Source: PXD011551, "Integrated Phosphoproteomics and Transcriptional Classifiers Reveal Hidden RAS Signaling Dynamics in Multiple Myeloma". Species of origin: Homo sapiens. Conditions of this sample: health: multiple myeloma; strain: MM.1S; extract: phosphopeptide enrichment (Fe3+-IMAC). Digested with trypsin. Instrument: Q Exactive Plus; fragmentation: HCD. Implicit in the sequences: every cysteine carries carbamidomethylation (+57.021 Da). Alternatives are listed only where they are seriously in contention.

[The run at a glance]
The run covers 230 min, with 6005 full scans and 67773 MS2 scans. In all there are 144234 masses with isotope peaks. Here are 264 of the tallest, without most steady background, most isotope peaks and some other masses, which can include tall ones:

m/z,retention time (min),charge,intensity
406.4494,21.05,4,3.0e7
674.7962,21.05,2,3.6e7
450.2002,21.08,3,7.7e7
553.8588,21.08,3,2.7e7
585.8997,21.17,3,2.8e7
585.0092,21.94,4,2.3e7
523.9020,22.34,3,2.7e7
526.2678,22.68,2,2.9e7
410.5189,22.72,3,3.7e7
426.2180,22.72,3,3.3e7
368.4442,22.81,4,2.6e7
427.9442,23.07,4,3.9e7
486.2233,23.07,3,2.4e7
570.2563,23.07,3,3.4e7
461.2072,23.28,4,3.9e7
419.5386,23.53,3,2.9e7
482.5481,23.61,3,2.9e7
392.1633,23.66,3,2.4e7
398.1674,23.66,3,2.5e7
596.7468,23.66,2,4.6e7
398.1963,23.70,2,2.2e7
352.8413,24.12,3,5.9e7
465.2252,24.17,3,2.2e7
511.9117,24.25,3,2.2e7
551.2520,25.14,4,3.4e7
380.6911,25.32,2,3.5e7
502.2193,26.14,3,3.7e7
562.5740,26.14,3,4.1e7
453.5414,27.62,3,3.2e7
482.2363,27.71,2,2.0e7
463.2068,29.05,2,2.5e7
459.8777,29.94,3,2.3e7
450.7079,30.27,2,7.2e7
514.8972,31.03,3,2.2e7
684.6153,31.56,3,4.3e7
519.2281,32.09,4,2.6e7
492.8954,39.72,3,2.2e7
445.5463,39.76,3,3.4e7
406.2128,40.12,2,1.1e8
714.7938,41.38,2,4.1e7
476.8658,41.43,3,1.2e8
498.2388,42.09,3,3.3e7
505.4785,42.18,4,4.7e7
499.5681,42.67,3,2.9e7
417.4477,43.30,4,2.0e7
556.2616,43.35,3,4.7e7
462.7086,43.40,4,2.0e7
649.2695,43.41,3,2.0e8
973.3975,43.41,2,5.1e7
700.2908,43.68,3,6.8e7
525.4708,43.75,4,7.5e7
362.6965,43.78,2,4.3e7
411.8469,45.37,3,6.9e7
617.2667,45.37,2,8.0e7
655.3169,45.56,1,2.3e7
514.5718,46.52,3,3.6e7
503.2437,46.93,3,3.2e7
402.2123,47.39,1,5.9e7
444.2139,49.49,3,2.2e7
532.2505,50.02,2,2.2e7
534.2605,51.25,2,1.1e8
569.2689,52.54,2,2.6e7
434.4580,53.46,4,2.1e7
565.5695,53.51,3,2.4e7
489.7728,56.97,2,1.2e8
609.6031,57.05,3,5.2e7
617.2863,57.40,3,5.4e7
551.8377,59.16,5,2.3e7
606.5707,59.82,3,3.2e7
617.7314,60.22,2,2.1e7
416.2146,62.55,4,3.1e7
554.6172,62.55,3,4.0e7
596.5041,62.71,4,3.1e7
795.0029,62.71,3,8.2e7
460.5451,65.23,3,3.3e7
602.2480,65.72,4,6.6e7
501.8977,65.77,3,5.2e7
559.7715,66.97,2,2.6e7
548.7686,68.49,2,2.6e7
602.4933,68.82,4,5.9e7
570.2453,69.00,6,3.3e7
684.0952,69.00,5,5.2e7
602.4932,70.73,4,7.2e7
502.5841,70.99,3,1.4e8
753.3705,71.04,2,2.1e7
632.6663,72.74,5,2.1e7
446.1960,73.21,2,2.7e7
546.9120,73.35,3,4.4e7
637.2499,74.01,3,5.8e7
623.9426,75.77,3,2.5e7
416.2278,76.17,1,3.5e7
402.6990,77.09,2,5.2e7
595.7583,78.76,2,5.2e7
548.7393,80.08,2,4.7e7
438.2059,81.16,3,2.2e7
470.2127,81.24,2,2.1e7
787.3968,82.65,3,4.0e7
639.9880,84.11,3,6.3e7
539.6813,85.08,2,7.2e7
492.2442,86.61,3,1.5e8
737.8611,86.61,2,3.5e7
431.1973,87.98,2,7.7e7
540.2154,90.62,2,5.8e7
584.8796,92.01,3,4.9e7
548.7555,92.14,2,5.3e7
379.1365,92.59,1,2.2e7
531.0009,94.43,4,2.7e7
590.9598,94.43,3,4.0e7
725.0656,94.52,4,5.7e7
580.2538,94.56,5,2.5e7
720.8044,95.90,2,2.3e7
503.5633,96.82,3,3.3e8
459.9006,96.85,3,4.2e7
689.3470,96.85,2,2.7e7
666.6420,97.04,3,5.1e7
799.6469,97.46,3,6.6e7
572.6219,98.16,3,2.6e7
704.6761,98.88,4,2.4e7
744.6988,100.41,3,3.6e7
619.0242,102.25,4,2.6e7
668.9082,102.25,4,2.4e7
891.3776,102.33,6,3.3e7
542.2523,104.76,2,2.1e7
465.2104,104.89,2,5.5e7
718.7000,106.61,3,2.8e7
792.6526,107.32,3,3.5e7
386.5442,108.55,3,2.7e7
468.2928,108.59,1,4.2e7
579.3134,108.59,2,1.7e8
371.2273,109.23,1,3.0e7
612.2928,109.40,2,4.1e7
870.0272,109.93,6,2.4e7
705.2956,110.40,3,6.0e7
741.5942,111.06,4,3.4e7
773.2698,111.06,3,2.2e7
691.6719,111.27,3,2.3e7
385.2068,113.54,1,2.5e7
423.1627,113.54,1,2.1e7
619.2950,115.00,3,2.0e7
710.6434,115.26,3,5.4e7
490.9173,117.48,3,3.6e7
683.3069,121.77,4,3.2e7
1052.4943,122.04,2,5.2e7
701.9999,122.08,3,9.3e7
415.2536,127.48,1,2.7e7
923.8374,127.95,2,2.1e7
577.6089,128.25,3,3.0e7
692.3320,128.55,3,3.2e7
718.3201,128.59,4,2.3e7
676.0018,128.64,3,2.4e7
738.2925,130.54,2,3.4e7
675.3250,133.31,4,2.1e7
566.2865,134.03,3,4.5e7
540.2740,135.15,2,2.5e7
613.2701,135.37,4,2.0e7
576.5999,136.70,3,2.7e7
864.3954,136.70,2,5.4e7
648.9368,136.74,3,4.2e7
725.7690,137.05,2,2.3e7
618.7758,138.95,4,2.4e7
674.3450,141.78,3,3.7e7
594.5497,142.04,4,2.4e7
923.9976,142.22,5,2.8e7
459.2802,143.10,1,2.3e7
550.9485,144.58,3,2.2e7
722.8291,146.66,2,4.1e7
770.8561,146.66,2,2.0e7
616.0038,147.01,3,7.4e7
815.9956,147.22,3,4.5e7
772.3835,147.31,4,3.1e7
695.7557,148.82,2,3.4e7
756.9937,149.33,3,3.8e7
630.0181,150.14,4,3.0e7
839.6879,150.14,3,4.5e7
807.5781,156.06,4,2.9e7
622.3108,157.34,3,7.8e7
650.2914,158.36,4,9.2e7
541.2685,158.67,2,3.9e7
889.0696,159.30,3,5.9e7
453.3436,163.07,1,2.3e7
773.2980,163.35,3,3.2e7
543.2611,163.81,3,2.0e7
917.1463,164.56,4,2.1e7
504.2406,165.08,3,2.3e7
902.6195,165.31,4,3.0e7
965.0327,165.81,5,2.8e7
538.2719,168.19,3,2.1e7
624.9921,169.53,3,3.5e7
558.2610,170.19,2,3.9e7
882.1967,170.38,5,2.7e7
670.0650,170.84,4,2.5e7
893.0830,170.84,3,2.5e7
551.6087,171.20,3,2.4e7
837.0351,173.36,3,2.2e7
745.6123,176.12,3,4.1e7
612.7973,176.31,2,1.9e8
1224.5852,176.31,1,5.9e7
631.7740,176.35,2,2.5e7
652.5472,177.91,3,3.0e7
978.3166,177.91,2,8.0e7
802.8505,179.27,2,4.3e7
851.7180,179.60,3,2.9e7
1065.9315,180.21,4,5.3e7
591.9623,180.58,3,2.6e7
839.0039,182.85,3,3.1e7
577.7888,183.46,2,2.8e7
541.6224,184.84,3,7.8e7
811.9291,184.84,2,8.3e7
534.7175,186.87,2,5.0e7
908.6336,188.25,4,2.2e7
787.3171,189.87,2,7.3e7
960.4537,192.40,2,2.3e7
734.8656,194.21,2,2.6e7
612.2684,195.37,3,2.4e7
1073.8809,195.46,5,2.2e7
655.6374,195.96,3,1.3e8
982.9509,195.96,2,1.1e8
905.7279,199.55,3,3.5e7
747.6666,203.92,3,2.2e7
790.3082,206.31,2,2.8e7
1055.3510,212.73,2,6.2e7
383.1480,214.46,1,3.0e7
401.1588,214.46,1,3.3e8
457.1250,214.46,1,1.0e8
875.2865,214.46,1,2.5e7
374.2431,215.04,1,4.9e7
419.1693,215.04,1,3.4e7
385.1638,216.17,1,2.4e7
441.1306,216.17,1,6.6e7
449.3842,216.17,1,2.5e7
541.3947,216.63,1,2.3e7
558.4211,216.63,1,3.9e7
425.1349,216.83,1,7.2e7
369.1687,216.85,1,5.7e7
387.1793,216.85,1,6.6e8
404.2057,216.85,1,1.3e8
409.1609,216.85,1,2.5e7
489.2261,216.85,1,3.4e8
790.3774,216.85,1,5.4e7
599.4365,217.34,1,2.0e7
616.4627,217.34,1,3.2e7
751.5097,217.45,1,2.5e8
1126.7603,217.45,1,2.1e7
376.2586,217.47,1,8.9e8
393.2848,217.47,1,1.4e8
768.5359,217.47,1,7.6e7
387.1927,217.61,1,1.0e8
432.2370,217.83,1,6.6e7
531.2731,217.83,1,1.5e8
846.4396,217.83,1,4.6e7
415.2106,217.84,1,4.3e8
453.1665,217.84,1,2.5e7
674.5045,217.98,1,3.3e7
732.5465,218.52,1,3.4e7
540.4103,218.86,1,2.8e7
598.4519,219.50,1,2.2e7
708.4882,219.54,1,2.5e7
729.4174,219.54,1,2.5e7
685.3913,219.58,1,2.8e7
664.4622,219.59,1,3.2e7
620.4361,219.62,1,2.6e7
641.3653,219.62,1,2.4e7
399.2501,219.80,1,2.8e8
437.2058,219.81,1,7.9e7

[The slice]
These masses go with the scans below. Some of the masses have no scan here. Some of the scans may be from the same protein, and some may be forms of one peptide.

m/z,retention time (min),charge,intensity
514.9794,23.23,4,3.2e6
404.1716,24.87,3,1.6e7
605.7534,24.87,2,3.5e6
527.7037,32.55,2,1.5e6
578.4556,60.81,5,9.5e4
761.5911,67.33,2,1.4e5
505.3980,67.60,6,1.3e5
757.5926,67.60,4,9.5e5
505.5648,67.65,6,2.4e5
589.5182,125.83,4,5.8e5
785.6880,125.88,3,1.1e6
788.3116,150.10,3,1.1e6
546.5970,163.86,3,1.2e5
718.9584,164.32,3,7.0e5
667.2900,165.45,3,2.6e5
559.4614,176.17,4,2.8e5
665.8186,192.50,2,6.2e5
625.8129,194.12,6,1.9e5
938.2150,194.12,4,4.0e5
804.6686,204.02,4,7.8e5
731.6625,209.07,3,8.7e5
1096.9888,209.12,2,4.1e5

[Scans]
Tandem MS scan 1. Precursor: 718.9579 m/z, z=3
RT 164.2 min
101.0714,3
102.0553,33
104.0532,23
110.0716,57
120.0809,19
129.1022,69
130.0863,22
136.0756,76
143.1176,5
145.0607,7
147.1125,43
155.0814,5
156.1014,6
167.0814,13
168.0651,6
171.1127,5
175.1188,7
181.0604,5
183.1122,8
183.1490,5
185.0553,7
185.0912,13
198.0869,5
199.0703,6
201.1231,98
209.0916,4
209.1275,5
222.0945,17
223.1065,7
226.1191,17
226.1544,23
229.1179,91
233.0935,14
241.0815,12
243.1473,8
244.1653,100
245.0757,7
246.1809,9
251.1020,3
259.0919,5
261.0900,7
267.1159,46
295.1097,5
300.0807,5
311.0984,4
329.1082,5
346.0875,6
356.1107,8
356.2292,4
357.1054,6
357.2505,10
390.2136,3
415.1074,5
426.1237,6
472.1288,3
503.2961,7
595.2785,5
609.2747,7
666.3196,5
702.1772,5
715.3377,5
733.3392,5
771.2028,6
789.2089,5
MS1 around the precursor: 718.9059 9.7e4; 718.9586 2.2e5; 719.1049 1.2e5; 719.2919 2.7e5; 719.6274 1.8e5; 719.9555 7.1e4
ID: VEMYS[Phospho]GSDDDDDFNKLPK
Estimated confidence: 50%
Also possible: VEMYSGS[Phospho]DDDDDFNKLPK 25%; VEMY[Phospho]SGSDDDDDFNKLPK 15%
The fragments leave the site open.
From: Eukaryotic translation initiation factor 5B (EIF5B, O60841)
Interpreted peaks, assuming the first:
y1: 147.1125
y2: 244.1653
y3: 357.2505
b2: 229.1179
y1-18: 129.1022
y1-17: 130.0863
y2-18: 226.1544
a2: 201.1231
int. GS: 145.0607
int. EM-28: 233.0935
int. NK: 243.1473
int. EM: 261.0900
int. MY-28: 267.1159
int. MY: 295.1097
int. DDD: 346.0875
int. NKL: 356.2292
int. FNK: 390.2136
int. FNKL: 503.2961
E immonium: 102.0553
M immonium: 104.0532
F immonium: 120.0809
Y immonium: 136.0756

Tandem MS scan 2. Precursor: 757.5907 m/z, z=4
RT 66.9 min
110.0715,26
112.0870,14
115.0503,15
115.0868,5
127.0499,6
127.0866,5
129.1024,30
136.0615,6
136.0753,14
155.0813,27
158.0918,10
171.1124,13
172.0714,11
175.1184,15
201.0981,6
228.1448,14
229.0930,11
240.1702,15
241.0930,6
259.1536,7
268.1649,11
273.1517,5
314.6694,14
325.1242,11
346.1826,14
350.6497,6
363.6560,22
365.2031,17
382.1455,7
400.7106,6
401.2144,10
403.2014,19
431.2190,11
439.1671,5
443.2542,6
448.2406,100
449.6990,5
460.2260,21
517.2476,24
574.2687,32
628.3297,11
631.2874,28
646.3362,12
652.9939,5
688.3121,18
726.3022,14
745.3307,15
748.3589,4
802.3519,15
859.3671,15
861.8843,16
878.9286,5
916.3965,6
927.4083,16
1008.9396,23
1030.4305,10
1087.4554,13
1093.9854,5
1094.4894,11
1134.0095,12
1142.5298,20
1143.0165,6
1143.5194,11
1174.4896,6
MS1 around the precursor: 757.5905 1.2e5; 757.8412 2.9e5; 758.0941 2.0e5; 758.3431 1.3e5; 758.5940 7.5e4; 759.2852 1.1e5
ID: RAHT[Phospho]PTPGIYMGRPTHSGGGGGGGGGGGGGGGGR
Estimated confidence: 90%
Also possible: RAHTPT[Phospho]PGIYMGRPTHSGGGGGGGGGGGGGGGGR 5%
The fragments leave the site open.
From: Transformer-2 protein homolog alpha (TRA2A, Q13595)
Interpreted peaks, assuming the first:
y1: 175.1184
y4: 346.1826
y5: 403.2014
y6: 460.2260
y7: 517.2476
y8: 574.2687
y9: 631.2874
y10: 688.3121
y11: 745.3307
y12: 802.3519
y13: 859.3671
y14: 916.3965
y16: 1030.4305
y17: 1087.4554
y18: 1174.4896
y23^2+: 861.8843
y24^2+: 927.4083
y25^2+: 1008.9396
y27^2+: 1093.9854
y28^2+: 1142.5298
b2: 228.1448
b3: 365.2031
b8^2+: 449.6990
y1-17: 158.0918
y28-17^2+: 1134.0095
b4-98: 448.2406
b5-98^2+: 273.1517
b6-98: 646.3362
b6-18: 726.3022
b6-18^2+: 363.6560
b8-98^2+: 400.7106
int. GG: 115.0503
int. PG-28: 127.0866
int. PG: 155.0813
int. GI: 171.1124
int. GGG: 172.0714
int. GGGG: 229.0930
int. PGI: 268.1649
H immonium: 110.0715
R-17 immonium: 112.0870
Y immonium: 136.0753
y27^2+ isotope: 1094.4894

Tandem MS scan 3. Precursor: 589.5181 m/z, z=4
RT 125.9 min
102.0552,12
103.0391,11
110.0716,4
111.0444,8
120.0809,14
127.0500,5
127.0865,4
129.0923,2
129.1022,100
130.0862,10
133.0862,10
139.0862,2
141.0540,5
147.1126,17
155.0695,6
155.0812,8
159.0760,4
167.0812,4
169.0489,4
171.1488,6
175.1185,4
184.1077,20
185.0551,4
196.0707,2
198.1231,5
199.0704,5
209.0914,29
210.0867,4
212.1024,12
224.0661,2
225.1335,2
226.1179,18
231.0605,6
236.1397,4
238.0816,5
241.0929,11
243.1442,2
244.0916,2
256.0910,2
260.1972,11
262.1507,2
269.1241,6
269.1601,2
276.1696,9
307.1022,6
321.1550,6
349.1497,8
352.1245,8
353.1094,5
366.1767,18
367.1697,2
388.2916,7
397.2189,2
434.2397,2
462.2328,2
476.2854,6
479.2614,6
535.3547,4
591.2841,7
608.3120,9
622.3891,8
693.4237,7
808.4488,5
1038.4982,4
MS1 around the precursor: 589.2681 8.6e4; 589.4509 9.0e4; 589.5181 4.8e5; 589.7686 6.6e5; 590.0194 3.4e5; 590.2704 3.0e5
ID: NKPGPNIES[Phospho]GNEDDDASFKIK
Estimated confidence: 99%
From: Eukaryotic translation initiation factor 5B (EIF5B, O60841)
Interpreted peaks:
y1: 147.1126
y2: 260.1972
y3: 388.2916
y4: 535.3547
y5: 622.3891
y6: 693.4237
y7: 808.4488
y9: 1038.4982
b2: 243.1442
b4: 397.2189
b6: 608.3120
y1-18: 129.1022
y1-17: 130.0862
b2-18: 225.1335
b2-17: 226.1179
b6-17: 591.2841
int. GPN: 269.1241
int. PGPN: 366.1767
int. ASFK: 434.2397
int. SFKI: 476.2854
int. PGPNI: 479.2614
E immonium: 102.0552
F immonium: 120.0809

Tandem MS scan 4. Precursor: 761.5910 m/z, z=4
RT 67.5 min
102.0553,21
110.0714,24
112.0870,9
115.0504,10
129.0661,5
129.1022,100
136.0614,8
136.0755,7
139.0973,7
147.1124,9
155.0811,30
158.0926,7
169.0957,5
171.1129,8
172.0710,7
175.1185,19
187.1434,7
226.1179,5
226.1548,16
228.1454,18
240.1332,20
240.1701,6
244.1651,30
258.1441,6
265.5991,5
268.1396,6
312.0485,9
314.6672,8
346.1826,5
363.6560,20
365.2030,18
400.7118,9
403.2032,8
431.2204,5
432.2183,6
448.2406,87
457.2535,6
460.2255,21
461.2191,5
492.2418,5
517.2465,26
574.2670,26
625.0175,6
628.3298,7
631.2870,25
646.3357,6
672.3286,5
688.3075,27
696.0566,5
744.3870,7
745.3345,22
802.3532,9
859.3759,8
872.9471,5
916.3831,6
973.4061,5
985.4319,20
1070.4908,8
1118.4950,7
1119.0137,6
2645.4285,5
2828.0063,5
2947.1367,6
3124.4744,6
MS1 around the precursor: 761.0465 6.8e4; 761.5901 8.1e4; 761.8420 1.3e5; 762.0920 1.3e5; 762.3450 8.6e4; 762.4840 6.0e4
Relative to scan 2, this peptide measures about 16.00 Da heavier. Shared peaks include scan 2's y6, y7, y8, y9, y10, y11, y12 and y13.
ID: RAHT[Phospho]PTPGIYM[Oxidation]GRPTHSGGGGGGGGGGGGGGGGR
Estimated confidence: 75%
Also possible: RAHTPT[Phospho]PGIYM[Oxidation]GRPTHSGGGGGGGGGGGGGGGGR 25%
The fragments leave the site open.
From: Transformer-2 protein homolog alpha (TRA2A, Q13595)
Interpreted peaks, assuming the first:
y1: 175.1185
y4: 346.1826
y5: 403.2032
y6: 460.2255
y7: 517.2465
y8: 574.2670
y9: 631.2870
y10: 688.3075
y11: 745.3345
y12: 802.3532
y13: 859.3759
b2: 228.1454
b3: 365.2030
y1-17: 158.0926
b4-98: 448.2406
b6-98: 646.3357
b6-18^2+: 363.6560
b8-98^2+: 400.7118
b9-98^2+: 457.2535
int. GG: 115.0504
int. PG: 155.0811
int. GI: 171.1129
int. GGG: 172.0710
H immonium: 110.0714
R-17 immonium: 112.0870
Y immonium: 136.0755

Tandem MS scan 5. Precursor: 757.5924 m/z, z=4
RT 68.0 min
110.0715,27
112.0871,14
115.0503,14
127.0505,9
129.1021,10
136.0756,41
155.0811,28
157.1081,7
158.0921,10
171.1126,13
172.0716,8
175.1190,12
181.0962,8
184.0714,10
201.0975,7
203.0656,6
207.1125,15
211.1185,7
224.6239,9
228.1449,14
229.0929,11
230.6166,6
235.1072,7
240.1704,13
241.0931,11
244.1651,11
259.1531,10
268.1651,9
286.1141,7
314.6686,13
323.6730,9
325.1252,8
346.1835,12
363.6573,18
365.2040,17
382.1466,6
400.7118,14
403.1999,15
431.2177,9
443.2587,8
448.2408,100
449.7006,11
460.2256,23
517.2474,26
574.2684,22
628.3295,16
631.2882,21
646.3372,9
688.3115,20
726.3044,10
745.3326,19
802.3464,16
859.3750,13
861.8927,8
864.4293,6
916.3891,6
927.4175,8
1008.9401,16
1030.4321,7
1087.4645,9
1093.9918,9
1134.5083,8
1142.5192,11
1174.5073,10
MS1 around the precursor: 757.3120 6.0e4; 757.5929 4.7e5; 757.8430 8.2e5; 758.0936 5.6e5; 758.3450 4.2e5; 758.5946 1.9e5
Same precursor as scan 2. Recurring here: scan 2's y14, y16, y17, y18, y23^2+, y25^2+, y27^2+ and y28^2+.
ID: RAHT[Phospho]PTPGIYMGRPTHSGGGGGGGGGGGGGGGGR
Estimated confidence: 95%
Also possible: RAHTPT[Phospho]PGIYMGRPTHSGGGGGGGGGGGGGGGGR 5%
The fragments leave the site open.
From: Transformer-2 protein homolog alpha (TRA2A, Q13595)
Interpreted peaks, assuming the first:
y1: 175.1190
y4: 346.1835
y5: 403.1999
y6: 460.2256
y6^2+: 230.6166
y7: 517.2474
y8: 574.2684
y9: 631.2882
y10: 688.3115
y11: 745.3326
y12: 802.3464
y13: 859.3750
y14: 916.3891
y16: 1030.4321
y17: 1087.4645
y18: 1174.5073
y23^2+: 861.8927
y25^2+: 1008.9401
y27^2+: 1093.9918
y28^2+: 1142.5192
b2: 228.1449
b3: 365.2040
b8^2+: 449.7006
y1-18: 157.1081
y1-17: 158.0921
b2-17: 211.1185
b4-98: 448.2408
b4-98^2+: 224.6239
b6-98: 646.3372
b6-18: 726.3044
b6-98^2+: 323.6730
b6-18^2+: 363.6573
b8-98^2+: 400.7118
int. GG: 115.0503
int. PG: 155.0811
int. GI: 171.1126
int. GGG: 172.0716
int. GGGG: 229.0929
int. PGI: 268.1651
H immonium: 110.0715
R-17 immonium: 112.0871
Y immonium: 136.0756

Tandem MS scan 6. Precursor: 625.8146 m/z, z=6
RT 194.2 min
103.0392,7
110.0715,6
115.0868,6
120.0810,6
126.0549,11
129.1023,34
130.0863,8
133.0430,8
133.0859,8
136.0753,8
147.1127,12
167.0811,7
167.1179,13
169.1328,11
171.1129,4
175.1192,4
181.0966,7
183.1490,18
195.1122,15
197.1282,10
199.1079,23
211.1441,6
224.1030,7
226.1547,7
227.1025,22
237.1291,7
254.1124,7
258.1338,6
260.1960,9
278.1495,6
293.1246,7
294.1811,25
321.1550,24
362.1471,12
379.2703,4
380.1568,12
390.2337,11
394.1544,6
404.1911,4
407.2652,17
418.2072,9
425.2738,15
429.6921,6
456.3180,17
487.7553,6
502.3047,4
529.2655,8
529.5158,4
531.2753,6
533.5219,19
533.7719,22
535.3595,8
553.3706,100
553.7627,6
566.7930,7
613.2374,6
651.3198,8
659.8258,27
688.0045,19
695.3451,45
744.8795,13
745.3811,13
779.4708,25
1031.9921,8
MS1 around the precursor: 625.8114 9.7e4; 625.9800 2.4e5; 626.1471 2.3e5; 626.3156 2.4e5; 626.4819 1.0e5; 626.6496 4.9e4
ID: KPSKYPLCSADAAVSTT[Phospho]PPGS[Phospho]PPPPPPLPEPPVLK
Estimated confidence: 60%
Also possible: KPSKYPLCSADAAVST[Phospho]TPPGS[Phospho]PPPPPPLPEPPVLK 10%; KPSKYPLCSADAAVS[Phospho]TTPPGS[Phospho]PPPPPPLPEPPVLK 5%; KPSKYPLCSADAAVST[Phospho]T[Phospho]PPGSPPPPPPLPEPPVLK 5%
The fragments leave the site open.
From: Death-inducer obliterator 1 (DIDO1, Q9BTC0)
Interpreted peaks, assuming the first:
y1: 147.1127
y2: 260.1960
y4: 456.3180
y5: 553.3706
y7: 779.4708
y7^2+: 390.2337
b2: 226.1547
b8^2+: 487.7553
b9^2+: 531.2753
b10^2+: 566.7930
b12^2+: 659.8258
b13^2+: 695.3451
b14^2+: 744.8795
y1-18: 129.1023
y1-17: 130.0863
int. PPV: 294.1811
int. PPVL: 407.2652
int. KYPL: 502.3047
int. PPGS[Phospho]PP: 613.2374
C(cam) immonium: 133.0430
Y immonium: 136.0753
b14^2+ isotope: 745.3811

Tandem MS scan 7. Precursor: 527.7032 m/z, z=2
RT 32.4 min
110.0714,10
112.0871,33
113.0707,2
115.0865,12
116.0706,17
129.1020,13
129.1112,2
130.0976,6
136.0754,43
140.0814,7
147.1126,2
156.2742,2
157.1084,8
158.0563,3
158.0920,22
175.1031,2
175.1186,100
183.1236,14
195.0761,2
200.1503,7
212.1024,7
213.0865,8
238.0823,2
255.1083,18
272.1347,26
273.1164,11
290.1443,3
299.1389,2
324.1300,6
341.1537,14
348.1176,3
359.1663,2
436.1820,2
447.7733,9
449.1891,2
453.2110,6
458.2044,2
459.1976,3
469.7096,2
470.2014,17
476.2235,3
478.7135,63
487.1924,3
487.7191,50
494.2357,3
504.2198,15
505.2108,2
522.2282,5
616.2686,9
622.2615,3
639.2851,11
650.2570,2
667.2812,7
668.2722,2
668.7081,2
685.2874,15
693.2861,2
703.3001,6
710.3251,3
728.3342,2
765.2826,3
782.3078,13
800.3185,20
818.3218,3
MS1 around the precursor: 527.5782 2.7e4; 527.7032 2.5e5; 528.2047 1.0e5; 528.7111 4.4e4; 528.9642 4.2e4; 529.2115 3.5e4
ID: RDS[Phospho]YYDR
Estimated confidence: 99%
From: Transformer-2 protein homolog alpha (TRA2A, Q13595)
Interpreted peaks:
y1: 175.1186
y2: 290.1443
y3: 453.2110
y4: 616.2686
b2: 272.1347
y1-18: 157.1084
y1-17: 158.0920
y2-17: 273.1164
y3-17: 436.1820
y5-98: 685.2874
y6-98: 800.3185
b2-17: 255.1083
b3-98: 341.1537
b4-98: 504.2198
b5-98: 667.2812
b6-98: 782.3078
a1: 129.1112
prec-98^2+: 478.7135
R-17 immonium: 112.0871
Y immonium: 136.0754

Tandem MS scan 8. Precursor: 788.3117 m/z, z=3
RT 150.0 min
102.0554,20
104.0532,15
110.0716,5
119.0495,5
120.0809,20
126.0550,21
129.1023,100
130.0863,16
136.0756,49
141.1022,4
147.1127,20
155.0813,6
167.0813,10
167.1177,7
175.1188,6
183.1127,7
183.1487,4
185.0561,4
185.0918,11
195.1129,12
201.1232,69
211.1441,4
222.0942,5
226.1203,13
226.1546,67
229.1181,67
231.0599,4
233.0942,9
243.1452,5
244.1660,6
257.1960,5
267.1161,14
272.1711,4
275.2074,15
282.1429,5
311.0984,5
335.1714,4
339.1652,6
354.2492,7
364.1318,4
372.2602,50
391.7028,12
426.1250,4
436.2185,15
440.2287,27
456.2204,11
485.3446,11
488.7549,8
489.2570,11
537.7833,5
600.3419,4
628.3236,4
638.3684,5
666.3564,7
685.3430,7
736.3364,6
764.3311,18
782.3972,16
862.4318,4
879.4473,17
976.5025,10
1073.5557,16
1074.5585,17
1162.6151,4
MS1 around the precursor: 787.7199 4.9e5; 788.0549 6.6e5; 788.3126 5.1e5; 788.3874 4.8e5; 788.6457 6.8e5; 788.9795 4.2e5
ID: VEMYS[Phospho]GS[Phospho]DDDDDFNKLPKK
Estimated confidence: 40%
Also possible: VEMY[Phospho]S[Phospho]GSDDDDDFNKLPKK 30%; VEMY[Phospho]SGS[Phospho]DDDDDFNKLPKK 15%
The fragments leave the site open.
From: Eukaryotic translation initiation factor 5B (EIF5B, O60841)
Interpreted peaks, assuming the first:
y1: 147.1127
y2: 275.2074
y3: 372.2602
y4: 485.3446
b2: 229.1181
y1-18: 129.1023
y1-17: 130.0863
y2-18: 257.1960
y3-18: 354.2492
a2: 201.1232
E immonium: 102.0554
M immonium: 104.0532
F immonium: 120.0809
Y immonium: 136.0756

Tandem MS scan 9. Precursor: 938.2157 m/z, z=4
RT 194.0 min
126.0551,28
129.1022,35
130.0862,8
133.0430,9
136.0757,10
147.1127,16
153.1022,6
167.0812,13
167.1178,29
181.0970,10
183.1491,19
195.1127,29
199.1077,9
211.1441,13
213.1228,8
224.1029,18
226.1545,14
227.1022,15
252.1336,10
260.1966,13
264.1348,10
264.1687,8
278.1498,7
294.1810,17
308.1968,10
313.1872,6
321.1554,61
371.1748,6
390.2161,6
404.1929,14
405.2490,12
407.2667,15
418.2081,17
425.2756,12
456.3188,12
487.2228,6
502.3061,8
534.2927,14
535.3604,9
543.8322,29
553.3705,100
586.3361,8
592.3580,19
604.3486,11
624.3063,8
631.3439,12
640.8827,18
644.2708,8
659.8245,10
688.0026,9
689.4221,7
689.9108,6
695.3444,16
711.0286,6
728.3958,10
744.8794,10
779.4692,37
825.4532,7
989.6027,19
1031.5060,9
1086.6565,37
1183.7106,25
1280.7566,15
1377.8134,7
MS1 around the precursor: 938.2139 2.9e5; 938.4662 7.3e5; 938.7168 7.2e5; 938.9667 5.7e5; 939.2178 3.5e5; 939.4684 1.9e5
ID: KPSKYPLCSADAAVSTT[Phospho]PPGS[Phospho]PPPPPPLPEPPVLK
Estimated confidence: 50%
Also possible: KPSKYPLCSADAAVS[Phospho]TT[Phospho]PPGSPPPPPPLPEPPVLK 10%; KPSKYPLCSADAAVST[Phospho]T[Phospho]PPGSPPPPPPLPEPPVLK 10%; KPSKYPLCSADAAVST[Phospho]TPPGS[Phospho]PPPPPPLPEPPVLK 10%
The fragments leave the site open.
From: Death-inducer obliterator 1 (DIDO1, Q9BTC0)
Interpreted peaks, assuming the first:
y1: 147.1127
y2: 260.1966
y4: 456.3188
y5: 553.3705
y7: 779.4692
y9: 989.6027
y10: 1086.6565
y10^2+: 543.8322
y11: 1183.7106
y11^2+: 592.3580
y12: 1280.7566
y12^2+: 640.8827
y13: 1377.8134
b2: 226.1545
b3: 313.1872
b5: 604.3486
b11^2+: 624.3063
b12^2+: 659.8245
b13^2+: 695.3444
b14^2+: 744.8794
y1-18: 129.1022
y1-17: 130.0862
b5-18: 586.3361
int. PP-28: 167.1178
int. PL-28: 183.1491
int. PP: 195.1127
int. PE-28: 199.1077
int. PL: 211.1441
int. PE: 227.1022
int. PPG: 252.1336
int. PPV: 294.1810
int. PPL: 308.1968
int. PLC: 371.1748
int. PPPL: 405.2490
int. PPVL: 407.2667
int. KYPL: 502.3061
int. PPLPE: 534.2927
int. PPPLPE: 631.3439
int. PLCSAD: 644.2708
C(cam) immonium: 133.0430
Y immonium: 136.0757

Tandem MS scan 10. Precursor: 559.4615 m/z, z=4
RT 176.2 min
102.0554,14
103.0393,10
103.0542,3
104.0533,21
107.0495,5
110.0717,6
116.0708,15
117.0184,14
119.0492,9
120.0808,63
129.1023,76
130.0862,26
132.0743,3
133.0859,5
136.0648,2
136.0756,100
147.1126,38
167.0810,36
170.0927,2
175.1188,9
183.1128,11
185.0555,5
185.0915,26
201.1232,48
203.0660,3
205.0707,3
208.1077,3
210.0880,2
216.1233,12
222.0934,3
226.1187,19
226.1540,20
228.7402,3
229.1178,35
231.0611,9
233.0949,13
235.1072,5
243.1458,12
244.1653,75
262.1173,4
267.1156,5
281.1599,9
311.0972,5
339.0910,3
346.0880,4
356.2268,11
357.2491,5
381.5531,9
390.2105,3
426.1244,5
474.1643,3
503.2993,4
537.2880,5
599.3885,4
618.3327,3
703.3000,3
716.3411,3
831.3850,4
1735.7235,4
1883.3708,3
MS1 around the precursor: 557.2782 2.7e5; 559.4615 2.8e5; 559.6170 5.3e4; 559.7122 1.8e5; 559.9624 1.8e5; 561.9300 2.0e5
ID: VEMYS[Phospho]GS[Phospho]DDDDDFNKLPK
Estimated confidence: 45%
Also possible: VEMY[Phospho]S[Phospho]GSDDDDDFNKLPK 20%; VEMY[Phospho]SGS[Phospho]DDDDDFNKLPK 20%
The fragments leave the site open.
From: Eukaryotic translation initiation factor 5B (EIF5B, O60841)
Interpreted peaks, assuming the first:
y1: 147.1126
y2: 244.1653
y3: 357.2491
y5: 599.3885
b2: 229.1178
y1-18: 129.1023
y1-17: 130.0862
y2-18: 226.1540
a2: 201.1232
int. DD-28: 203.0660
int. DD: 231.0611
int. NK: 243.1458
int. FN: 262.1173
int. DDD: 346.0880
int. NKL: 356.2268
int. FNK: 390.2105
int. FNKL: 503.2993
E immonium: 102.0554
M immonium: 104.0533
F immonium: 120.0808
Y immonium: 136.0756

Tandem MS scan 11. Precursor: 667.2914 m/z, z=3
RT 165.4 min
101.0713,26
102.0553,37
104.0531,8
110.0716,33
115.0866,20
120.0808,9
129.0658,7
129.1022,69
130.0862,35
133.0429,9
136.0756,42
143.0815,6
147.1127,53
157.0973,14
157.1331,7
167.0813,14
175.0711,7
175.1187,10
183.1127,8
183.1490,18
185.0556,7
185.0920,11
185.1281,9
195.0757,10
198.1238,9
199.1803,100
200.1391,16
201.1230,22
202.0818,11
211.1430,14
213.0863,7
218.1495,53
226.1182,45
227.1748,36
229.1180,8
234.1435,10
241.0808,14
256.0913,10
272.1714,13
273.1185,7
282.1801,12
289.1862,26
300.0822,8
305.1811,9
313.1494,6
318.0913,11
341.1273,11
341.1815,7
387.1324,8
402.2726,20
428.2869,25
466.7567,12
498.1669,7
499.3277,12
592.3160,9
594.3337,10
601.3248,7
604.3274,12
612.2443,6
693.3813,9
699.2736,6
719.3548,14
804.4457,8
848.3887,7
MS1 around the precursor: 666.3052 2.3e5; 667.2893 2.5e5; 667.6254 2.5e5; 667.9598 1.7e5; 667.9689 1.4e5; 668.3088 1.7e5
ID: LLS[Phospho]PQMSGEEEDSDLAAK
Estimated confidence: 55%
Also possible: LLSPQMS[Phospho]GEEEDSDLAAK 35%
The fragments leave the site open.
From: Huntingtin (HTT, P42858)
Interpreted peaks, assuming the first:
y1: 147.1127
y2: 218.1495
y3: 289.1862
y4: 402.2726
y6: 604.3274
y7: 719.3548
b2: 227.1748
y1-18: 129.1022
y1-17: 130.0862
y2-18: 200.1391
y2-17: 201.1230
a2: 199.1803
int. DSD-18: 300.0822
int. DSD: 318.0913
Q immonium: 101.0713
E immonium: 102.0553
M immonium: 104.0531

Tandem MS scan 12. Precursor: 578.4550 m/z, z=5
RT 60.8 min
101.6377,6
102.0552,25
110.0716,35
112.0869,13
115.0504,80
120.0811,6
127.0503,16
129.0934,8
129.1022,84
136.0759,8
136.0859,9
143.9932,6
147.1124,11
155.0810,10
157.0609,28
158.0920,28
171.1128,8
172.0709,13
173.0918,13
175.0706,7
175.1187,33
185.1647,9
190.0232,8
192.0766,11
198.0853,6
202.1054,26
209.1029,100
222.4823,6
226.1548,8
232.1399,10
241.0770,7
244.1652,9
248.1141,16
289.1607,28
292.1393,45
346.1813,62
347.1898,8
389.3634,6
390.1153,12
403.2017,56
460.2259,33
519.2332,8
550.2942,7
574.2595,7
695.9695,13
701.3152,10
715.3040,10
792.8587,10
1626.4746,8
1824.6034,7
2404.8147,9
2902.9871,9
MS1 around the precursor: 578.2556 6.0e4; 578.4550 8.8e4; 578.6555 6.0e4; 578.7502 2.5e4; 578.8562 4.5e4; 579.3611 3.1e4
ID: AHT[Phospho]PTPGIYM[Oxidation]GRPTHSGGGGGGGGGGGGGGGGR isolated at M+1
Estimated confidence: 90%
From: Transformer-2 protein homolog alpha (TRA2A, Q13595)
Interpreted peaks:
y1: 175.1187
y2: 232.1399
y3: 289.1607
y4: 346.1813
y5: 403.2017
y5^2+: 202.1054
y6: 460.2259
y8: 574.2595
b2: 209.1029
b3: 390.1153
b21^3+: 695.9695
y1-17: 158.0920
b3-98: 292.1393
int. GG: 115.0504
int. PG: 155.0810
int. GI: 171.1128
int. GGG: 172.0709
H immonium: 110.0716
R-17 immonium: 112.0869
Y immonium: 136.0759

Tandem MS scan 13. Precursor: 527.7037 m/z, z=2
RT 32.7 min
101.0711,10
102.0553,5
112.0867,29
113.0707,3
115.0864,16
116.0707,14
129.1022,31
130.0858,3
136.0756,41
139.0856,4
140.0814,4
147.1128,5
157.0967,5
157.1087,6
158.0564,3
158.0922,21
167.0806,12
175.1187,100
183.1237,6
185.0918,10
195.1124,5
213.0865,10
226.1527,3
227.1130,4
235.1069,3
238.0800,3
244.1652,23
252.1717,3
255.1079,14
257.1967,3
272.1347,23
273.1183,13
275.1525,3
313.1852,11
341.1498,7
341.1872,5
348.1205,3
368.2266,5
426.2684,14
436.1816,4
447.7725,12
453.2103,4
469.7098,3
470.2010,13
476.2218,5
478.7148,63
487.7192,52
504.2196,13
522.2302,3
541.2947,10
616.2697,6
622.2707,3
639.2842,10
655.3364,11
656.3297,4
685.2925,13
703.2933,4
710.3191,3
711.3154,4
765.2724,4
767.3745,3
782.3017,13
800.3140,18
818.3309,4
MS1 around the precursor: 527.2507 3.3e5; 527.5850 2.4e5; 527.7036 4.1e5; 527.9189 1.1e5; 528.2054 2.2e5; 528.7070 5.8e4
Same precursor as scan 7 and at about the same time. Recurring here: scan 7's b2, y1, y3 and y4.
ID: RDS[Phospho]YYDR
Estimated confidence: 99%
From: Transformer-2 protein homolog alpha (TRA2A, Q13595)
Interpreted peaks:
y1: 175.1187
y3: 453.2103
y4: 616.2697
b2: 272.1347
b5: 765.2724
y1-18: 157.1087
y1-17: 158.0922
y2-17: 273.1183
y3-17: 436.1816
y5-98: 685.2925
y6-98: 800.3140
b2-17: 255.1079
b4-98: 504.2196
b6-98: 782.3017
prec-98^2+: 478.7148
R-17 immonium: 112.0867
Y immonium: 136.0756

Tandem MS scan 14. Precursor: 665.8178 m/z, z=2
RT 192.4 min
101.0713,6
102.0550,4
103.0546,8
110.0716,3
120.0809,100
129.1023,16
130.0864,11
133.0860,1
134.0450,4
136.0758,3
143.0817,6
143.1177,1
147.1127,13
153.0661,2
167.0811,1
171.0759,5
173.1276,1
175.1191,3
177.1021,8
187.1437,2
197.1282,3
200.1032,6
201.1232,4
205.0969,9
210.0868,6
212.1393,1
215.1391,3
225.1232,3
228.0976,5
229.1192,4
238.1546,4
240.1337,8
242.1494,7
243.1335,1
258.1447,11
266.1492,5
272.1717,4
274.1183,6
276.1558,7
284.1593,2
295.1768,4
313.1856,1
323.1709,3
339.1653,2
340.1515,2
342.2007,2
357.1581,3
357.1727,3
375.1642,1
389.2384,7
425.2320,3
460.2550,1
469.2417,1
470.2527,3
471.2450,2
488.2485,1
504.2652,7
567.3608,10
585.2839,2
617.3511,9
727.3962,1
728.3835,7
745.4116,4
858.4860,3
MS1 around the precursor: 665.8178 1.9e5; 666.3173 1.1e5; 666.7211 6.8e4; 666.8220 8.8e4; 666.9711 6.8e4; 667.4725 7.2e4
ID: FGS[Phospho]TLQLDLEK
Estimated confidence: 85%
Also possible: FGST[Phospho]LQLDLEK 15%
The fragments leave the site open.
From: R3H and coiled-coil domain-containing protein 1 (R3HCC1, Q9Y3T6)
Interpreted peaks, assuming the first:
y1: 147.1127
y2: 276.1558
y3: 389.2384
y4: 504.2652
y5: 617.3511
y6: 745.4116
y7: 858.4860
b2: 205.0969
y1-18: 129.1023
y1-17: 130.0864
y2-18: 258.1447
y6-18: 727.3962
y6-17: 728.3835
b3-98: 274.1183
b4-98: 375.1642
b5-98: 488.2485
a2: 177.1021
int. TL-28: 187.1437
int. TL-18: 197.1282
int. LD-28: 201.1232
int. TL: 215.1391
int. LE-18: 225.1232
int. LD: 229.1192
int. LQ: 242.1494
int. LE: 243.1335
int. LDL: 342.2007
int. LDLE: 471.2450
Q immonium: 101.0713
E immonium: 102.0550
F immonium: 120.0809

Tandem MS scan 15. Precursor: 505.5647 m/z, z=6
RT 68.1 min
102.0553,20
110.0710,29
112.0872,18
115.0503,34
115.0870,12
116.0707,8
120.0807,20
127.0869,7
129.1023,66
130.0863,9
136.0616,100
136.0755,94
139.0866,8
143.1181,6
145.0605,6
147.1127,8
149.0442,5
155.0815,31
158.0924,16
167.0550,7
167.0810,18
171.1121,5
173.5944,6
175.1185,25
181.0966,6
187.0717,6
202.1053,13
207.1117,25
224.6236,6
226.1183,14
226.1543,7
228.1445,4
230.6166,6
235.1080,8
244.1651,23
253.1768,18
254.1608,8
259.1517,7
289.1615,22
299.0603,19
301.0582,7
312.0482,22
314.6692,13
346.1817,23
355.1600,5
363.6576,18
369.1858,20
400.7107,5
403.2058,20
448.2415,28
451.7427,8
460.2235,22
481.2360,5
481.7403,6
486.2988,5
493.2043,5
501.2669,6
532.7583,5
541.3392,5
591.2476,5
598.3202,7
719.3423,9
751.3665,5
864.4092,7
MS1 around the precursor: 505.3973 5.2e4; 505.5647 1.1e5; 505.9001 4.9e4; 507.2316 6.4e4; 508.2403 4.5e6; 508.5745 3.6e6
ID: RAHT[Phospho]PTPGIYMGRPTHSGGGGGGGGGGGGGGGGR isolated at M+1
Estimated confidence: 50%
Also possible: RAHTPT[Phospho]PGIYMGRPTHSGGGGGGGGGGGGGGGGR isolated at M+1 5%
The fragments leave the site open.
From: Transformer-2 protein homolog alpha (TRA2A, Q13595), if the peptide is right
Interpreted peaks, assuming the first:
y1: 175.1185
y3: 289.1615
y4: 346.1817
y4^2+: 173.5944
y5: 403.2058
y5^2+: 202.1053
y6: 460.2235
y6^2+: 230.6166
b2: 228.1445
y1-17: 158.0924
b4-98: 448.2415
b4-98^2+: 224.6236
b6-18^2+: 363.6576
b8-98^2+: 400.7107
H immonium: 110.0710
R-17 immonium: 112.0872
Y immonium: 136.0755

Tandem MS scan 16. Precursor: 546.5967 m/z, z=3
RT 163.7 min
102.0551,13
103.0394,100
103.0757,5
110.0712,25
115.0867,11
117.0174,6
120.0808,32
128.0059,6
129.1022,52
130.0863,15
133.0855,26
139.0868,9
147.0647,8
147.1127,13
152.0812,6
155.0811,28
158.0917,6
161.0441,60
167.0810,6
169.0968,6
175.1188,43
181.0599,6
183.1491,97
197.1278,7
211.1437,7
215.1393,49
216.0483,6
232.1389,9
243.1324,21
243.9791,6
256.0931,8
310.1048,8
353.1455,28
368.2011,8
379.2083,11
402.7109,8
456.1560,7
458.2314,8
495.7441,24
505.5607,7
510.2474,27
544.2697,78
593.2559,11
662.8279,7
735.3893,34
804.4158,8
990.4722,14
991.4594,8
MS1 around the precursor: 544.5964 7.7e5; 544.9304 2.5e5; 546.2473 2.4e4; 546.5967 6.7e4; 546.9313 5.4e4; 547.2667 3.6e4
ID: IEPIPGES[Phospho]PKMFGR
Estimated confidence: 99%
From: Eukaryotic translation initiation factor 5B (EIF5B, O60841)
Interpreted peaks:
y1: 175.1188
y2: 232.1389
y3: 379.2083
y4: 510.2474
y6: 735.3893
y6^2+: 368.2011
y10^2+: 593.2559
b2: 243.1324
y1-17: 158.0917
y7-98: 804.4158
y7-98^2+: 402.7109
y9-98: 990.4722
y9-98^2+: 495.7441
y10-98^2+: 544.2697
a2: 215.1393
E immonium: 102.0551
F immonium: 120.0808

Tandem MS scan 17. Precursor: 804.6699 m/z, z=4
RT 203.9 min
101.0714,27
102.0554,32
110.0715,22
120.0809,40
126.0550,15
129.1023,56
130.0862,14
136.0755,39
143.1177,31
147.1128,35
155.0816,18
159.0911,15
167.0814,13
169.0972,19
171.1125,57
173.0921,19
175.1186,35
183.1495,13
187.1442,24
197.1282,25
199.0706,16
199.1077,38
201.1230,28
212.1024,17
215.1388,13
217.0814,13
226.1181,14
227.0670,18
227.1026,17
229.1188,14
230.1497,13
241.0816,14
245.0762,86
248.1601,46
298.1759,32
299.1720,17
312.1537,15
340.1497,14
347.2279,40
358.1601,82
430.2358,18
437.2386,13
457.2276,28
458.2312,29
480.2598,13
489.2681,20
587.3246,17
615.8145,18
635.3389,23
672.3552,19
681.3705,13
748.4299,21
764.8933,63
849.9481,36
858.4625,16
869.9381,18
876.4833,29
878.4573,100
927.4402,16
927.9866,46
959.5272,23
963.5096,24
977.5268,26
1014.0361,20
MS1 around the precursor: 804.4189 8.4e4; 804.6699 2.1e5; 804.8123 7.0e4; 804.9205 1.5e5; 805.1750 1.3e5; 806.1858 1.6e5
ID: TPPPELLQTLTAVGGIGQLT[Phospho]AAKEESGGRSR isolated at M+1
Estimated confidence: 55%
Also possible: TPPPELLQTLTAVGGIGQLTAAKEES[Phospho]GGRSR isolated at M+1 20%; TPPPELLQTLTAVGGIGQLTAAKEESGGRS[Phospho]R isolated at M+1 15%
The fragments leave the site open.
From: Huntingtin (HTT, P42858)
Interpreted peaks, assuming the first:
y1: 175.1186
y18^2+: 927.4402
b2: 199.1077
b6: 635.3389
b7: 748.4299
b8: 876.4833
b9: 977.5268
y12-98^2+: 615.8145
y13-98^2+: 672.3552
y15-98^2+: 764.8933
y17-98^2+: 849.9481
y18-98^2+: 878.4573
y19-98^2+: 927.9866
y20-98^2+: 963.5096
y21-98^2+: 1014.0361
b8-18: 858.4625
b9-18: 959.5272
a2: 171.1125
int. IGQ: 299.1720
int. PPEL: 437.2386
Q immonium: 101.0714
E immonium: 102.0554

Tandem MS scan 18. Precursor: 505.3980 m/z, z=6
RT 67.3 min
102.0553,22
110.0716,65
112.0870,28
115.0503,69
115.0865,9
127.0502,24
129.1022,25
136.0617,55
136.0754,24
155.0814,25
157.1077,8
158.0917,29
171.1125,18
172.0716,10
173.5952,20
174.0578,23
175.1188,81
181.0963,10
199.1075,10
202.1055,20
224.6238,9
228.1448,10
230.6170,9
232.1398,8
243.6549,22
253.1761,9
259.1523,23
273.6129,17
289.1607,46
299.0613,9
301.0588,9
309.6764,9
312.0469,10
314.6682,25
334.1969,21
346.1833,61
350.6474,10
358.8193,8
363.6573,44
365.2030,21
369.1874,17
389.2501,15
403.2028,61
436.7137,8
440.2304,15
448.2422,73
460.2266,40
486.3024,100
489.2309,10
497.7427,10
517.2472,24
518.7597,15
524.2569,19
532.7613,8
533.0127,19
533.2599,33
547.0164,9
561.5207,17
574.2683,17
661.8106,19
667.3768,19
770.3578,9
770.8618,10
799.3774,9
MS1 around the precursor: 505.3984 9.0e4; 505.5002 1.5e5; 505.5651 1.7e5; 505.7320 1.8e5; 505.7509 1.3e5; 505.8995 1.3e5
The same neutral mass as scan 5, at another charge. Shared peaks include scan 5's b3, y1, y4, y5, y6, y6^2+, y7 and y8.
ID: RAHT[Phospho]PTPGIYMGRPTHSGGGGGGGGGGGGGGGGR
Estimated confidence: 85%
From: Transformer-2 protein homolog alpha (TRA2A, Q13595)
Interpreted peaks:
y1: 175.1188
y2: 232.1398
y3: 289.1607
y4: 346.1833
y4^2+: 173.5952
y5: 403.2028
y5^2+: 202.1055
y6: 460.2266
y6^2+: 230.6170
y7: 517.2472
y8: 574.2683
b2: 228.1448
b3: 365.2030
b4^2+: 273.6129
y1-18: 157.1077
y1-17: 158.0917
b4-98: 448.2422
b4-98^2+: 224.6238
b6-18^2+: 363.6573
b14-18^2+: 799.3774
int. GG: 115.0503
int. PG: 155.0814
int. GI: 171.1125
int. GGG: 172.0716
int. PT-18: 181.0963
int. PT: 199.1075
H immonium: 110.0716
R-17 immonium: 112.0870
Y immonium: 136.0754

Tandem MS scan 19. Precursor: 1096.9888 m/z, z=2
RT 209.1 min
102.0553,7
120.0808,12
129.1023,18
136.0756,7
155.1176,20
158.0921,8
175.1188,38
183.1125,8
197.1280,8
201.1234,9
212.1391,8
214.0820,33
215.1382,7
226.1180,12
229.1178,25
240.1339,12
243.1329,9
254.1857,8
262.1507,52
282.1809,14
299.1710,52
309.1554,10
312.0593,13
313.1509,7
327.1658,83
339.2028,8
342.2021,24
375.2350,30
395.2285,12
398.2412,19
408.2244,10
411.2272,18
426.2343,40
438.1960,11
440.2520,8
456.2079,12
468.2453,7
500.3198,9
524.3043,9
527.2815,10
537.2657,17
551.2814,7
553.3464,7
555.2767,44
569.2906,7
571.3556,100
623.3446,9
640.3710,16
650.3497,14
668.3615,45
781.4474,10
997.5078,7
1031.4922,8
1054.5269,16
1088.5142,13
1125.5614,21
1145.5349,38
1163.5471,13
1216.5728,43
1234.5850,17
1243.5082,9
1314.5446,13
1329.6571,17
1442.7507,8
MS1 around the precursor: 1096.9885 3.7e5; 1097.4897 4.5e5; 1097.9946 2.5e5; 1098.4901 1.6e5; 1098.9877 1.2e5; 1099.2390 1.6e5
ID: SGS[Phospho]IVELIAGGGSSCS[Phospho]PVLSR
Estimated confidence: 50%
Also possible: S[Phospho]GSIVELIAGGGSSCS[Phospho]PVLSR 45%
The fragments leave the site open.
From: Huntingtin (HTT, P42858)
Interpreted peaks, assuming the first:
y1: 175.1188
y2: 262.1507
y3: 375.2350
y5: 571.3556
y12: 1243.5082
y13: 1314.5446
b3: 312.0593
y1-17: 158.0921
y5-18: 553.3464
y6-98: 640.3710
y10-98: 1031.4922
y11-98: 1088.5142
y12-98: 1145.5349
y13-98: 1216.5728
y14-98: 1329.6571
y15-98: 1442.7507
b3-98: 214.0820
b4-98: 327.1658
b5-98: 426.2343
b6-98: 555.2767
b7-98: 668.3615
b8-98: 781.4474
int. LS-18: 183.1125
int. PV: 197.1280
int. LS: 201.1234
int. EL-28: 215.1382
int. VE: 229.1178
int. EL: 243.1329
int. IAGG: 299.1710
int. IVE: 342.2021
E immonium: 102.0553

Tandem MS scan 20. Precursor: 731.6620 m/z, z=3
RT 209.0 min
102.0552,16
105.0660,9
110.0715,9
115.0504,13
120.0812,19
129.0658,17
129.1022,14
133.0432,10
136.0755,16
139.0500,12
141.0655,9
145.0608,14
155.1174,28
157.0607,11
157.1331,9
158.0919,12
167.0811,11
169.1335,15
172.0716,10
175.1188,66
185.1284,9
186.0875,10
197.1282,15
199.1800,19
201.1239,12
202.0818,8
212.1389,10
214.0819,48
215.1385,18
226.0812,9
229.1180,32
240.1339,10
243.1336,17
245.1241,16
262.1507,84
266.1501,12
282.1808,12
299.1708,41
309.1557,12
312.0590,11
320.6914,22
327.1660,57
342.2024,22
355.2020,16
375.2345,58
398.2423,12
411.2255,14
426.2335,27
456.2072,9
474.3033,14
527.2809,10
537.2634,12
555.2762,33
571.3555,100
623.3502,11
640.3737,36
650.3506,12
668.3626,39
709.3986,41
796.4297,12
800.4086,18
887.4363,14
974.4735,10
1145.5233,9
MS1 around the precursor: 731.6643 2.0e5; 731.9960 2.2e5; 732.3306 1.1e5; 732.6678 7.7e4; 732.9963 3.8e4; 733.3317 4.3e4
ID: SGS[Phospho]IVELIAGGGSSCS[Phospho]PVLSR
Estimated confidence: 85%
Also possible: S[Phospho]GSIVELIAGGGSSCS[Phospho]PVLSR 10%
The fragments leave the site open.
From: Huntingtin (HTT, P42858)
Interpreted peaks, assuming the first:
y1: 175.1188
y2: 262.1507
y3: 375.2345
y4: 474.3033
y5: 571.3555
b2: 145.0608
b3: 312.0590
y1-17: 158.0919
y2-17: 245.1241
y6-98: 640.3737
y6-98^2+: 320.6914
y7-98: 800.4086
y8-98: 887.4363
y9-98: 974.4735
b3-98: 214.0819
b4-98: 327.1660
b5-98: 426.2335
b6-98: 555.2762
b7-98: 668.3626
int. GG: 115.0504
int. AG: 129.0658
int. IA-28: 157.1331
int. PV-28: 169.1335
int. GGG: 172.0716
int. IA: 185.1284
int. AGG: 186.0875
int. PV: 197.1282
int. LS: 201.1239
int. GGS: 202.0818
int. EL-28: 215.1385
int. VE: 229.1180
int. EL: 243.1336
int. IAGG: 299.1708
int. IVE: 342.2024
E immonium: 102.0552
C(cam) immonium: 133.0432

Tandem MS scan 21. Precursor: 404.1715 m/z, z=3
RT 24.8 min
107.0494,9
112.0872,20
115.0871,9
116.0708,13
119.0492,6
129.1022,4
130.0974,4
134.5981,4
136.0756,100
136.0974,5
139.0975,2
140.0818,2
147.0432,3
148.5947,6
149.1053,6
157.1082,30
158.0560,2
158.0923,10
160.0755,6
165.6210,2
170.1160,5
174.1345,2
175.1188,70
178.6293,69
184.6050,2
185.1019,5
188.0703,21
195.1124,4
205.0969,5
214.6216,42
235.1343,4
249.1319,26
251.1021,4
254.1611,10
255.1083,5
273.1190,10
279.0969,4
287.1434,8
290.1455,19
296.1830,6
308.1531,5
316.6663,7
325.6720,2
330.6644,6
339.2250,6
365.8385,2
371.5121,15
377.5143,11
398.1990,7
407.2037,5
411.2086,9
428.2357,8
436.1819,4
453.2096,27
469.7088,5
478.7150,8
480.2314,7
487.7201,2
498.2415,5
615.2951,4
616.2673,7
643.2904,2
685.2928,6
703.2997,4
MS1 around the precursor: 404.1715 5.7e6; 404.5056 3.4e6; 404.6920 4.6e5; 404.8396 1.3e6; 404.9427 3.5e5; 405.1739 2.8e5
Compared with scan 13, the neutral mass is about 156.10 Da heavier. The peaks in common include that scan's y1, y3 and y4. Shifted by that mass: that scan's b2 to 428.2357 (b3 here).
ID: RRDS[Phospho]YYDR
Estimated confidence: 99%
From: Transformer-2 protein homolog alpha (TRA2A, Q13595)
Interpreted peaks:
y1: 175.1188
y2: 290.1455
y3: 453.2096
y4: 616.2673
b2^2+: 157.1082
b3: 428.2357
b3^2+: 214.6216
y1-17: 158.0923
y2-17: 273.1190
y3-17: 436.1819
y5-98: 685.2928
y7-98^2+: 478.7150
b2-17: 296.1830
b2-17^2+: 148.5947
b3-17: 411.2086
b4-98^2+: 249.1319
b5-98^2+: 330.6644
b7-98^2+: 469.7088
prec-98^3+: 371.5121
int. YD-28: 251.1021
int. YD: 279.0969
R-17 immonium: 112.0872
Y immonium: 136.0756

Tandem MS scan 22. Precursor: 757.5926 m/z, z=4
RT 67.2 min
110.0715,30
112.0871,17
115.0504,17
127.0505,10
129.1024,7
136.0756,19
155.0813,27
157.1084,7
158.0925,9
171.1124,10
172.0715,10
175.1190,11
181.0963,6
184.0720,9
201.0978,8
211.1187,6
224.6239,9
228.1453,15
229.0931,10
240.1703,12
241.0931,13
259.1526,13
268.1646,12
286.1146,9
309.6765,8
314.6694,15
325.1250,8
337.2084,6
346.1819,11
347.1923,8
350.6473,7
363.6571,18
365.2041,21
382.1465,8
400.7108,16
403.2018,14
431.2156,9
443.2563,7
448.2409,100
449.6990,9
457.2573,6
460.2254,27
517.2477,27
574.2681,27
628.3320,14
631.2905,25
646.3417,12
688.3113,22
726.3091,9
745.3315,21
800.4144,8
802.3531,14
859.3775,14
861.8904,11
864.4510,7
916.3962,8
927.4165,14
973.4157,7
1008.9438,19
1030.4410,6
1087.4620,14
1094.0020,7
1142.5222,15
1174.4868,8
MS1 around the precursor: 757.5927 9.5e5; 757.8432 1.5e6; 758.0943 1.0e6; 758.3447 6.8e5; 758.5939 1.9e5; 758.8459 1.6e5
Same precursor as scan 5. The peaks in common include that scan's y14, y16, y17, y18, y23^2+, y25^2+, y27^2+ and y28^2+.
ID: RAHT[Phospho]PTPGIYMGRPTHSGGGGGGGGGGGGGGGGR
Estimated confidence: 95%
Also possible: RAHTPT[Phospho]PGIYMGRPTHSGGGGGGGGGGGGGGGGR 5%
The fragments leave the site open.
From: Transformer-2 protein homolog alpha (TRA2A, Q13595)
Interpreted peaks, assuming the first:
y1: 175.1190
y4: 346.1819
y5: 403.2018
y6: 460.2254
y7: 517.2477
y8: 574.2681
y9: 631.2905
y10: 688.3113
y11: 745.3315
y12: 802.3531
y13: 859.3775
y14: 916.3962
y15: 973.4157
y16: 1030.4410
y17: 1087.4620
y18: 1174.4868
y23^2+: 861.8904
y24^2+: 927.4165
y25^2+: 1008.9438
y27^2+: 1094.0020
y28^2+: 1142.5222
b2: 228.1453
b3: 365.2041
b8^2+: 449.6990
y1-18: 157.1084
y1-17: 158.0925
b2-17: 211.1187
b3-18: 347.1923
b4-98: 448.2409
b4-98^2+: 224.6239
b6-98: 646.3417
b6-18: 726.3091
b6-18^2+: 363.6571
b8-98: 800.4144
b8-98^2+: 400.7108
b9-98^2+: 457.2573
a3: 337.2084
int. GG: 115.0504
int. PG: 155.0813
int. GI: 171.1124
int. GGG: 172.0715
int. GGGG: 229.0931
int. PGI: 268.1646
H immonium: 110.0715
R-17 immonium: 112.0871
Y immonium: 136.0756

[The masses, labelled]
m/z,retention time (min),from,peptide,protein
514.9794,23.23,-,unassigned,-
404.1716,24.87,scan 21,RRDS[Phospho]YYDR,TRA2A
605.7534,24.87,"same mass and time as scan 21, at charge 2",RRDS[Phospho]YYDR,TRA2A
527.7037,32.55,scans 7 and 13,RDS[Phospho]YYDR,TRA2A
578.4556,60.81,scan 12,AHT[Phospho]PTPGIYM[Oxidation]GRPTHSGGGGGGGGGGGGGGGGR isolated at M+1,TRA2A
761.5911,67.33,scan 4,RAHT[Phospho]PTPGIYM[Oxidation]GRPTHSGGGGGGGGGGGGGGGGR (site uncertain),TRA2A
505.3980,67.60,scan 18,RAHT[Phospho]PTPGIYMGRPTHSGGGGGGGGGGGGGGGGR,TRA2A
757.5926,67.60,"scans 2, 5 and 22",RAHT[Phospho]PTPGIYMGRPTHSGGGGGGGGGGGGGGGGR (site uncertain),TRA2A
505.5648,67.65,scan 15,RAHT[Phospho]PTPGIYMGRPTHSGGGGGGGGGGGGGGGGR isolated at M+1 (uncertain),"TRA2A, if the peptide is right"
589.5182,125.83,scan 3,NKPGPNIES[Phospho]GNEDDDASFKIK,EIF5B
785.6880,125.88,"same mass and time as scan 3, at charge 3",NKPGPNIES[Phospho]GNEDDDASFKIK,EIF5B
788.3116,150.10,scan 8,VEMYS[Phospho]GS[Phospho]DDDDDFNKLPKK (site uncertain),EIF5B
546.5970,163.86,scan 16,IEPIPGES[Phospho]PKMFGR,EIF5B
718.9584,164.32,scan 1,VEMYS[Phospho]GSDDDDDFNKLPK (site uncertain),EIF5B
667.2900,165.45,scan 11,LLS[Phospho]PQMSGEEEDSDLAAK (site uncertain),HTT
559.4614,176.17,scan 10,VEMYS[Phospho]GS[Phospho]DDDDDFNKLPK (site uncertain),EIF5B
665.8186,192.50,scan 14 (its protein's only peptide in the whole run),FGS[Phospho]TLQLDLEK (site uncertain),R3HCC1 (rests on one peptide)
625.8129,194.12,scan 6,KPSKYPLCSADAAVSTT[Phospho]PPGS[Phospho]PPPPPPLPEPPVLK (site uncertain),DIDO1
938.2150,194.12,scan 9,KPSKYPLCSADAAVSTT[Phospho]PPGS[Phospho]PPPPPPLPEPPVLK (site uncertain),DIDO1
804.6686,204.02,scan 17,TPPPELLQTLTAVGGIGQLT[Phospho]AAKEESGGRSR isolated at M+1 (site uncertain),HTT
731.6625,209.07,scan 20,SGS[Phospho]IVELIAGGGSSCS[Phospho]PVLSR (site uncertain),HTT
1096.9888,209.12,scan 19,SGS[Phospho]IVELIAGGGSSCS[Phospho]PVLSR (site uncertain),HTT

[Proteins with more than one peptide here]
- Scans 1, 3, 8, 10 and 16: 4 peptides of Eukaryotic translation initiation factor 5B (EIF5B, O60841). These scans cover residues 131-149, 206-226 and 1161-1174 of its 1220 residues.
- Scans 2, 4, 5, 7, 12, 13, 18, 21 and 22: 4 peptides of Transformer-2 protein homolog alpha (TRA2A, Q13595). These scans cover residues 199-240 of its 282 residues. Scan 15 may belong here too.
- Scans 11, 17, 19 and 20: 3 peptides of Huntingtin (HTT, P42858). These scans cover residues 386-437 and 1868-1885 of its 3142 residues.